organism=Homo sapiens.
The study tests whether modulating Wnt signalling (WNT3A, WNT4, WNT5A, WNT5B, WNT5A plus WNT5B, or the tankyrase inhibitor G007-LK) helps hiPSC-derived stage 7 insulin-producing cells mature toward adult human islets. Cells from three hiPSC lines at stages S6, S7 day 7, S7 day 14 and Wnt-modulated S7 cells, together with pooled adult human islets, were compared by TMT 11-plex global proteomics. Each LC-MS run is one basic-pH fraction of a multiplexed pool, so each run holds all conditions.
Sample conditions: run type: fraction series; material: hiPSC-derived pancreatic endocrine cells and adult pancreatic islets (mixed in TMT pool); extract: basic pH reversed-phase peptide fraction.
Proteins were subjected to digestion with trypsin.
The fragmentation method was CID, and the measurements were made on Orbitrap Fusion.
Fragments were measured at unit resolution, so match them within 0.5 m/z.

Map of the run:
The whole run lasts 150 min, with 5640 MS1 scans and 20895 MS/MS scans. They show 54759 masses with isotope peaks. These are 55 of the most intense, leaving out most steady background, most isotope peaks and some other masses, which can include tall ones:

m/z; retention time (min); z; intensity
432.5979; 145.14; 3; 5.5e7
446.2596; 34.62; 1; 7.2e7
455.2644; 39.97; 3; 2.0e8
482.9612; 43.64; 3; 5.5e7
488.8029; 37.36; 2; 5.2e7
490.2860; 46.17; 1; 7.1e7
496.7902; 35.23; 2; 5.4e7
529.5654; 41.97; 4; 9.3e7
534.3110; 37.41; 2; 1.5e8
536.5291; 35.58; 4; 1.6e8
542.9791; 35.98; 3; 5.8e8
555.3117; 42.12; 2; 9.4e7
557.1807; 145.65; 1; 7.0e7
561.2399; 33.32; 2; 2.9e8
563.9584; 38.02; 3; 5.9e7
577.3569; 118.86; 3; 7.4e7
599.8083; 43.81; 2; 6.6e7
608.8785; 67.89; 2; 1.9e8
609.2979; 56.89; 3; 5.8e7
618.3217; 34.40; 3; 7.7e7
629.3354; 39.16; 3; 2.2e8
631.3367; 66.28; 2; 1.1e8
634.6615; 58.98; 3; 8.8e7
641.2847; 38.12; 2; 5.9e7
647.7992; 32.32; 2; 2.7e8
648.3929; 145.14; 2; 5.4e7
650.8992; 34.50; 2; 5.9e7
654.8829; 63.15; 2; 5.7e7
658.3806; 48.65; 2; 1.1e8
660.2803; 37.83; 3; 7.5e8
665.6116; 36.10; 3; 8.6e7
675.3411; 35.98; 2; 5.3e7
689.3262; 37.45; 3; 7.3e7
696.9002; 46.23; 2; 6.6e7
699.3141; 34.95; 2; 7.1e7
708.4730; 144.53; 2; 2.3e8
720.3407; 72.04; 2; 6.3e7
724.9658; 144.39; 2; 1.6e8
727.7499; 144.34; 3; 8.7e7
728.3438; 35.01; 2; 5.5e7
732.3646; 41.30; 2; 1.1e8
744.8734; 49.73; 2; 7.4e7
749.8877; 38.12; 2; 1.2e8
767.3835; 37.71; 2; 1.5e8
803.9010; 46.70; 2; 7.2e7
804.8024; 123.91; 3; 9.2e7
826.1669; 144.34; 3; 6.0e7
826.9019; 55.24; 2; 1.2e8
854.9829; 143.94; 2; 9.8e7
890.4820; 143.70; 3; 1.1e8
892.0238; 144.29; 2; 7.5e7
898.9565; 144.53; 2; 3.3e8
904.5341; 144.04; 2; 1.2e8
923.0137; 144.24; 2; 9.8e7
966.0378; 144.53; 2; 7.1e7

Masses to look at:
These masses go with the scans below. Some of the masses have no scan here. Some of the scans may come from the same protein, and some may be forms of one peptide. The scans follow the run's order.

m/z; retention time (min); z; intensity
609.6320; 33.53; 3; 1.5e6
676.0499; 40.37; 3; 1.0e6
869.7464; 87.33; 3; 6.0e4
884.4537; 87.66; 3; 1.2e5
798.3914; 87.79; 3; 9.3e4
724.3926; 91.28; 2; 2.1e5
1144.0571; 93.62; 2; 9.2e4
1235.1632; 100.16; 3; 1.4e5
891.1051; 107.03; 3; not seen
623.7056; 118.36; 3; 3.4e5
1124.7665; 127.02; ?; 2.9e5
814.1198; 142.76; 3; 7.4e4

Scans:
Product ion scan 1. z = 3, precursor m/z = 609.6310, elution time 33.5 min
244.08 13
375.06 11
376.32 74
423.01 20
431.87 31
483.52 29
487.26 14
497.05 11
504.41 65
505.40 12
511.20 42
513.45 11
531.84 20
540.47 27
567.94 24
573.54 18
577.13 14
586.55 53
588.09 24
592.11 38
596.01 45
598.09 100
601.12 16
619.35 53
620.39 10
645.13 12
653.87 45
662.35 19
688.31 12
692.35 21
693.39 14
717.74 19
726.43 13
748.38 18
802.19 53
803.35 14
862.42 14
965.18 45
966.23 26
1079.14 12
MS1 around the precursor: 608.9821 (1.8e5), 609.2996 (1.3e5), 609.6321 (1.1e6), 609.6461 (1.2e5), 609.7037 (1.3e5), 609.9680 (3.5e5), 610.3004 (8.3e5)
Annotated peaks:
| m/z | ion |
|---|---|
| 376.32 | y1 +K[TMT6plex] |
| 504.41 | y2 +Q |
| 619.35 | y3 +D |
| 748.38 | y4 +E |
| 862.42 | y5 +N |
| 431.87 | y5^2+ |
| 513.45 | y6^2+ +Y |
| 688.31 | b4 |
| 802.19 | b5 +N |
| 483.52 | b6^2+ +Y |
| 540.47 | b7^2+ +N |
| 662.35 | b9^2+ +ED |
| 487.26 | y2-17 |
| 596.01 | b8-18^2+ |
| 505.40 | y2 M+1 |
| 620.39 | y3 M+1 |
| 803.35 | b5 M+1 |
Ranking:
1. [TMT6plex]-EVDDNYNEDQK[TMT6plex]	99%

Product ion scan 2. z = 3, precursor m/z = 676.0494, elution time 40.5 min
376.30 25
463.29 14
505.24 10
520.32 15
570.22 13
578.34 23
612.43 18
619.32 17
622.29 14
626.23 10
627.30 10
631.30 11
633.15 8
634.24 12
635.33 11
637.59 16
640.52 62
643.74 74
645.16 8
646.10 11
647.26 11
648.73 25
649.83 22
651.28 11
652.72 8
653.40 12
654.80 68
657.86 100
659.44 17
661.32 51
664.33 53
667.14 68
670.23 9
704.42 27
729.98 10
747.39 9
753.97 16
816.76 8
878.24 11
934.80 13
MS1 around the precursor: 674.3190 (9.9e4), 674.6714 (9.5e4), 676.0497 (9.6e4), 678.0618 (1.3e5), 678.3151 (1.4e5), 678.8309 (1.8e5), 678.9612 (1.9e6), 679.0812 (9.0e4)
Annotated peaks:
| m/z | ion |
|---|---|
| 376.30 | y1 +K[TMT6plex] |
| 463.29 | y2 +S |
| 520.32 | y3 +G |
| 619.32 | y4 +V |
| 704.42 | b8^2+ |
| 753.97 | b9^2+ +V |
| 631.30 | b7-18^2+ or y10-18^2+ |
| 640.52 | y10^2+ or b7^2+ |
| 747.39 | y5 or b2 |
| 670.23 | prec-18^3+ |
Ranking:
1. [TMT6plex]-K[TMT6plex]C[Carbamidomethyl]SPGYQQVGSK[TMT6plex]	99%

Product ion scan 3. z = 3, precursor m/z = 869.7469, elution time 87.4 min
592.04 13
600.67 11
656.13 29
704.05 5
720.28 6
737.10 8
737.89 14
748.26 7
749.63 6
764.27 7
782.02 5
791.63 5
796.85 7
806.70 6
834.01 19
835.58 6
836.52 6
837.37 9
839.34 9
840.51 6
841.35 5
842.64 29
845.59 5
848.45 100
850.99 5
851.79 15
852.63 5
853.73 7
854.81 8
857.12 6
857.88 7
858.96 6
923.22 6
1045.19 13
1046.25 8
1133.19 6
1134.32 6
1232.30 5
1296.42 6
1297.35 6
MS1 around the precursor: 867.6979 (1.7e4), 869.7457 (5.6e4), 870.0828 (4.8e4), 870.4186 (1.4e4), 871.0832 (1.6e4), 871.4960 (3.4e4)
Annotated peaks:
| m/z | ion |
|---|---|
| 839.34 | y7 |
| 1296.42 | y10 +YFM[Oxidation] |
| 748.26 | b5 |
| 1045.19 | b8 +PAE |
| 656.13 | b10^2+ +HQ |
| 737.10 | b11^2+ +Y |
| 592.04 | y5-17 or b9^2+ |
| 837.37 | y13-17^2+ or y13-18^2+ |
| 840.51 | y7 M+1 |
| 1046.25 | b8 M+1 |
Ranking:
1. [TMT6plex]-GLC[Carbamidomethyl]TSPAEHQYFM[Oxidation]TEYVATR with an M+1 precursor	80%

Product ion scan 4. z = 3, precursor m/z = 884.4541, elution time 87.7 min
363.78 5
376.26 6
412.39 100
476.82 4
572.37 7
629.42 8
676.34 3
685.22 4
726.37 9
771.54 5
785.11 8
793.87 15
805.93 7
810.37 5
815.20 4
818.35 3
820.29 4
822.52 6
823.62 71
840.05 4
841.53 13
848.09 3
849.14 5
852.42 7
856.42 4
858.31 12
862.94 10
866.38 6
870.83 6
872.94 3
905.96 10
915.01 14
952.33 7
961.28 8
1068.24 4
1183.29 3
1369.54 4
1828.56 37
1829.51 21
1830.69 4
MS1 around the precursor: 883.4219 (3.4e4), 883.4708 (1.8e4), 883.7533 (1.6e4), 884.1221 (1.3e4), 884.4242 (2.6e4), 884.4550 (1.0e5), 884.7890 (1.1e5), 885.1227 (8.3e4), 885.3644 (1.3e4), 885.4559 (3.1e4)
Annotated peaks:
| m/z | ion |
|---|---|
| 376.26 | y1 +K[TMT6plex] |
| 572.37 | y3 +PV |
| 629.42 | y4 +G |
| 726.37 | y5 +P |
| 363.78 | y5^2+ |
| 823.62 | y6 +P |
| 412.39 | y6^2+ |
| 952.33 | y7 +E |
| 476.82 | y7^2+ |
| 810.37 | b5 |
| 1369.54 | b10 |
| 685.22 | b10^2+ |
| 815.20 | b13^2+ +DGS |
| 1828.56 | b15 +AE |
| 915.01 | b15^2+ |
| 848.09 | y15-18^2+ |
| 676.34 | b10-18^2+ |
| 805.93 | b13-18^2+ |
| 841.53 | b14-18^2+ |
| 905.96 | b15-18^2+ |
| 1829.51 | b15 M+1 |
Ranking:
1. [Acetyl]-AEPLK[TMT6plex]EEDGEDGSAEPPGPVK[TMT6plex]	99%

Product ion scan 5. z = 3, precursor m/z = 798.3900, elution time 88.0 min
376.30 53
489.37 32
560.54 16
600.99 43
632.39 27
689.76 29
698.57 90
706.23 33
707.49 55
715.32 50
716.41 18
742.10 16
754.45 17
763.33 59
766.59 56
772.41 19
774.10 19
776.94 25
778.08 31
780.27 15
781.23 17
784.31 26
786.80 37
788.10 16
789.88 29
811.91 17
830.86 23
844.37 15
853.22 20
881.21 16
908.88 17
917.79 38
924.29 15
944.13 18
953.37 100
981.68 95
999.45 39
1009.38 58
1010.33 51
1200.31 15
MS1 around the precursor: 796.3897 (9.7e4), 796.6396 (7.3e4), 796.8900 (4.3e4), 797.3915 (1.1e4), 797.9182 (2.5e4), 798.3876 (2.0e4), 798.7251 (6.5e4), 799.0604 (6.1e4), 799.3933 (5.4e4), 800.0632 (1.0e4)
Annotated peaks:
| m/z | ion |
|---|---|
| 376.30 | y1 +K[TMT6plex] |
| 489.37 | y2 +I |
| 560.54 | y3 +A |
| 853.22 | b13^2+ |
| 917.79 | b14^2+ +E |
| 953.37 | b15^2+ +A |
| 1009.38 | b16^2+ +I |
| 944.13 | b15-18^2+ |
Ranking:
1. [TMT6plex]-NENGAPEDEENFEEAIK[TMT6plex]	90%

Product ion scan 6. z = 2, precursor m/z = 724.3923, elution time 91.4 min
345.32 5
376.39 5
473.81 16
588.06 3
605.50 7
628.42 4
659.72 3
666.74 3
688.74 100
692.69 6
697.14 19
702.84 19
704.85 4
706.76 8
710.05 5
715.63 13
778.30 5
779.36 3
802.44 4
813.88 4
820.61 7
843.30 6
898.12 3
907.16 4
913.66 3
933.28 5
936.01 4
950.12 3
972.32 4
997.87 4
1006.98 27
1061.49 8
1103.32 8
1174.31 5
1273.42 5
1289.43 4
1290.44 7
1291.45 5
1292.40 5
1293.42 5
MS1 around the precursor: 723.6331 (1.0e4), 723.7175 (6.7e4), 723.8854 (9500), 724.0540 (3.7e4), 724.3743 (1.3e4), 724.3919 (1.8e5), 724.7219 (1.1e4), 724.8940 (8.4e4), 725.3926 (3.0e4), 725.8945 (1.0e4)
Annotated peaks:
| m/z | ion |
|---|---|
| 628.42 | y5 |
| 843.30 | y7 +NT |
| 972.32 | y8 +E |
| 1103.32 | y9 +M |
| 933.28 | b6 |
| 1061.49 | b7 +Q |
| 1174.31 | b8 +L |
| 1273.42 | b9 +V |
Ranking:
1. [TMT6plex]-DMENTLQLVR	99%

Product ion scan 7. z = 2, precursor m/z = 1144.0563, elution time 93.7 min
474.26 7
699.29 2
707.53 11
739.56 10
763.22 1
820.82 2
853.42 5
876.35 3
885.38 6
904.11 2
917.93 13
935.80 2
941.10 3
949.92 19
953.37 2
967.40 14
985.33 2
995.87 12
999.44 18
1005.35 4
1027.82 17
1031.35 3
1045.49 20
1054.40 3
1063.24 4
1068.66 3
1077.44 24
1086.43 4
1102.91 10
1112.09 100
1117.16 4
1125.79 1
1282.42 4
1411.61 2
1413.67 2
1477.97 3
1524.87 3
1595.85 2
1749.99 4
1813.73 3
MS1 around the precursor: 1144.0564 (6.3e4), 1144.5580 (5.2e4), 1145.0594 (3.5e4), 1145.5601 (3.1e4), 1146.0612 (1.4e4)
Annotated peaks:
| m/z | ion |
|---|---|
| 1282.42 | y9 |
| 1411.61 | y10 +E |
| 1524.87 | y11 +L |
| 1813.73 | y14 +M[Oxidation]AA |
| 474.26 | b2 +[TMT6plex]-ED |
| 763.22 | b5 +M[Oxidation]AA |
| 876.35 | b6 +L |
| 1005.35 | b7 +E |
| 1477.97 | b9 +K[TMT6plex]D |
| 739.56 | b9^2+ |
| 885.38 | b11^2+ +YE |
| 949.92 | b12^2+ +E |
| 999.44 | b13^2+ +V |
| 1027.82 | b14^2+ +G |
| 1077.44 | b15^2+ +V |
Ranking:
1. [TMT6plex]-EDM[Oxidation]AALEK[TMT6plex]DYEEVGVD	99%

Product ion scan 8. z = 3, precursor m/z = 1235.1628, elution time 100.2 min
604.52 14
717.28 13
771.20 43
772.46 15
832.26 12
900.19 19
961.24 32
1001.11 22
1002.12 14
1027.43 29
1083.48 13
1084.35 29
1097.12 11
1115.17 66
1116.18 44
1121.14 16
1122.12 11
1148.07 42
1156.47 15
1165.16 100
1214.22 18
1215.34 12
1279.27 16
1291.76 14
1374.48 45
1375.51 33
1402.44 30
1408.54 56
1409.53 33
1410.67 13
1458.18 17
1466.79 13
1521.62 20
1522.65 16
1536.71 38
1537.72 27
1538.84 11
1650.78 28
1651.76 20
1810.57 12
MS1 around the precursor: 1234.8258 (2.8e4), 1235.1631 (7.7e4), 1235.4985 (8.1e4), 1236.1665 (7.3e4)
Annotated peaks:
| m/z | ion |
|---|---|
| 771.20 | y6 |
| 900.19 | y7 +E |
| 1001.11 | y8 +T |
| 1115.17 | y9 +N |
| 1214.22 | y10 +V |
| 1374.48 | y11 +C[Carbamidomethyl] |
| 1521.62 | y12 +F |
| 1084.35 | y18^2+ |
| 1148.07 | y20^2+ +GA |
| 1291.76 | y23^2+ +GTE |
| 717.28 | b4 |
| 832.26 | b5 +D |
| 961.24 | b6 +E |
| 1121.14 | b7 +C[Carbamidomethyl] |
| 1279.27 | b9 +GT |
| 1408.54 | b10 +E |
| 1536.71 | b12 +GA |
| 1650.78 | b13 +N |
| 1810.57 | b14 +C[Carbamidomethyl] |
| 1027.43 | b17^2+ +GAD |
| 1165.16 | b19^2+ +QF |
| 1402.44 | b23^2+ |
| 1466.79 | b24^2+ +E |
| 1002.12 | y8 M+1 |
| 1116.18 | y9 M+1 |
| 1122.12 | b7 M+1 |
| 1215.34 | y10 M+1 |
| 1375.51 | y11 M+1 |
| 1409.53 | b10 M+1 |
| 1522.65 | y12 M+1 |
| 1537.72 | b12 M+1 |
| 1651.76 | b13 M+1 |
Ranking:
1. [TMT6plex]-C[Carbamidomethyl]VDIDEC[Carbamidomethyl]GTEGANC[Carbamidomethyl]GADQFC[Carbamidomethyl]VNTEGSYEC[Carbamidomethyl]R with an M+1 precursor	98%

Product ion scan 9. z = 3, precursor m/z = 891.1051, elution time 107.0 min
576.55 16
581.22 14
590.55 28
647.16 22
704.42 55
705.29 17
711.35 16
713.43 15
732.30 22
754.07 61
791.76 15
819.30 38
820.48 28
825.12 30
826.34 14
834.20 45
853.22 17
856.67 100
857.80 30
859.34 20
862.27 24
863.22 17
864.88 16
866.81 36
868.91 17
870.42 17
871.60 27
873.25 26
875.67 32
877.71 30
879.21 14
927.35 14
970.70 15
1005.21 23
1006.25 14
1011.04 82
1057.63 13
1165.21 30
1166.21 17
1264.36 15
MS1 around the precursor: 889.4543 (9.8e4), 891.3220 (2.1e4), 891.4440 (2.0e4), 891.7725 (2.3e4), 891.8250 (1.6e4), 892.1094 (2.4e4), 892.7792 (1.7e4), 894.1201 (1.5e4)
Annotated peaks:
| m/z | ion |
|---|---|
| 732.30 | y5 |
| 819.30 | y6 +S |
| 1005.21 | y7 +W |
| 1165.21 | y8 +C[Carbamidomethyl] |
| 1264.36 | y9 +V |
| 873.25 | y14^2+ |
| 1057.63 | y17^2+ +MHT |
| 825.12 | b5 |
| 647.16 | b10^2+ |
| 704.42 | b11^2+ +D |
| 754.07 | b12^2+ +V |
| 834.20 | b13^2+ +C[Carbamidomethyl] |
| 970.70 | b15^2+ +WS |
| 1006.25 | y7 M+1 |
| 1166.21 | y8 M+1 |
Ranking:
1. [TMT6plex]-AQQMHTGPVLDVC[Carbamidomethyl]WSD[Dehydrated]DGSK[TMT6plex]	40%
2. [TMT6plex]-AQQMHTGPVLDVC[Carbamidomethyl]WSDD[Dehydrated]GSK[TMT6plex]	40%
3. [TMT6plex]-AQQMHTGPVLDVC[Carbamidomethyl]WSDDGS[Dehydrated]K[TMT6plex]	5%
The fragments leave the site open.

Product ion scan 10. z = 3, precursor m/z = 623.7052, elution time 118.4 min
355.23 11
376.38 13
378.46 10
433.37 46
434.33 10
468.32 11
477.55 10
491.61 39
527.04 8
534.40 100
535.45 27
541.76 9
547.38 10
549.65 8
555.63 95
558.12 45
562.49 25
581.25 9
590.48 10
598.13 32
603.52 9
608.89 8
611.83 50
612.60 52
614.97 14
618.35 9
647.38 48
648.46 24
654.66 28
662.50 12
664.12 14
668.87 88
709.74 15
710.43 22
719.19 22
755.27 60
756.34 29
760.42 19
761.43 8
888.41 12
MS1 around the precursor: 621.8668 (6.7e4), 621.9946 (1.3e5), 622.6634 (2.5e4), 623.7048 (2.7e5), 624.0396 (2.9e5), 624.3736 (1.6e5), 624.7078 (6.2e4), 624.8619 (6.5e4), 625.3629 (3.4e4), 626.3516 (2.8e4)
Annotated peaks:
| m/z | ion |
|---|---|
| 376.38 | y1 +K[TMT6plex] |
| 433.37 | y2 +G |
| 534.40 | y3 +T |
| 647.38 | y4 +I |
| 760.42 | y5 +L |
| 888.41 | y6 +Q |
| 558.12 | y8^2+ +PE |
| 618.35 | b3 +[TMT6plex]-QLF |
| 755.27 | b4 +H |
| 378.46 | b4^2+ |
| 491.61 | b6^2+ +PE |
| 555.63 | b7^2+ +Q |
| 611.83 | b8^2+ +L |
| 668.87 | b9^2+ +I |
| 719.19 | b10^2+ +T |
| 590.48 | a3 |
| 434.33 | y2 M+1 |
| 535.45 | y3 M+1 |
| 648.46 | y4 M+1 |
| 761.43 | y5 M+1 |
Ranking:
1. [TMT6plex]-QLFHPEQLITGK[TMT6plex]	80%
2. [TMT6plex]-QIFHPEQLITGK[TMT6plex]	20%
These differ only by I and L, which have the same mass.

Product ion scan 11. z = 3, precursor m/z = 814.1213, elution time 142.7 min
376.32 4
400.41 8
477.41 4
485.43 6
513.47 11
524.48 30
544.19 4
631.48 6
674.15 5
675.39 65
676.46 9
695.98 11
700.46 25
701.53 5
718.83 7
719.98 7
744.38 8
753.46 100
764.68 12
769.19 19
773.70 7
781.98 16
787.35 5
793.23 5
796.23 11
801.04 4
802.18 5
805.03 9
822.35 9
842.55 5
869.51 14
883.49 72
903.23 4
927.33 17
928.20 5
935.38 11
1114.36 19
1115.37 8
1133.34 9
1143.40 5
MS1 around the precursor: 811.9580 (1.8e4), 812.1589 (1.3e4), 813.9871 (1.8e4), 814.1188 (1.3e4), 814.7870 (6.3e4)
Annotated peaks:
| m/z | ion |
|---|---|
| 376.32 | y1 +K[TMT6plex] |
| 477.41 | y2 +T |
| 675.39 | y4 +PT |
| 822.35 | y5 +F |
| 935.38 | y6 +L |
| 524.48 | b5^2+ |
| 631.48 | b7^2+ +TL |
| 695.98 | b8^2+ +E |
| 753.46 | b9^2+ +D |
| 883.49 | b11^2+ +LF |
| 796.23 | y12-18^2+ |
| 744.38 | b9-18^2+ |
| 676.46 | y4 M+1 |
Ranking:
1. [TMT6plex]-DEK[TMT6plex]TDTLEDLFPTTK[TMT6plex]	99%

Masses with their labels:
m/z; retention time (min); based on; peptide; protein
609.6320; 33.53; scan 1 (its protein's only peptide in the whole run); [TMT6plex]-EVDDNYNEDQK[TMT6plex]; NDNF (rests on one peptide)
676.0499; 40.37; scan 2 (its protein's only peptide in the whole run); [TMT6plex]-K[TMT6plex]C[Carbamidomethyl]SPGYQQVGSK[TMT6plex]; CRELD1 (rests on one peptide)
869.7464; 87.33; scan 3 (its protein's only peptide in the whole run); [TMT6plex]-GLC[Carbamidomethyl]TSPAEHQYFM[Oxidation]TEYVATR with an M+1 precursor (uncertain); MAPK7, if the peptide is right (rests on one peptide)
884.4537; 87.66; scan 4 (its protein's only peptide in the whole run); [Acetyl]-AEPLK[TMT6plex]EEDGEDGSAEPPGPVK[TMT6plex]; MAPK7 (rests on one peptide)
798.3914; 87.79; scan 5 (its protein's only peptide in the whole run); [TMT6plex]-NENGAPEDEENFEEAIK[TMT6plex]; NAE1 (rests on one peptide)
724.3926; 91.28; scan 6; [TMT6plex]-DMENTLQLVR; NAXD
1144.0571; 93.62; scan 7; [TMT6plex]-EDM[Oxidation]AALEK[TMT6plex]DYEEVGVD; TUBA1A (or a close relative)
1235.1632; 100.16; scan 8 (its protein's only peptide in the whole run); [TMT6plex]-C[Carbamidomethyl]VDIDEC[Carbamidomethyl]GTEGANC[Carbamidomethyl]GADQFC[Carbamidomethyl]VNTEGSYEC[Carbamidomethyl]R with an M+1 precursor; CRELD1 (rests on one peptide)
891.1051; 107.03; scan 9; [TMT6plex]-AQQMHTGPVLDVC[Carbamidomethyl]WSD[Dehydrated]DGSK[TMT6plex] (site uncertain); RAE1
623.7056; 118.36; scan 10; [TMT6plex]-QLFHPEQLITGK[TMT6plex] (I or L uncertain); TUBA1A (or a close relative)
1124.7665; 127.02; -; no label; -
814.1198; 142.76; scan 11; [TMT6plex]-DEK[TMT6plex]TDTLEDLFPTTK[TMT6plex]; XRCC5

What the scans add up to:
- Scans 2 and 8: 2 peptides of Protein disulfide isomerase CRELD1 (CRELD1, Q96HD1). These scans cover residues 243-272 and 291-302 of its 420 residues.
- Scans 7 and 10: 2 peptides of Tubulin alpha-1A chain (TUBA1A, Q71U36). These scans cover residues 85-96 and 423-438 of its 451 residues. Each could also come from a close relative.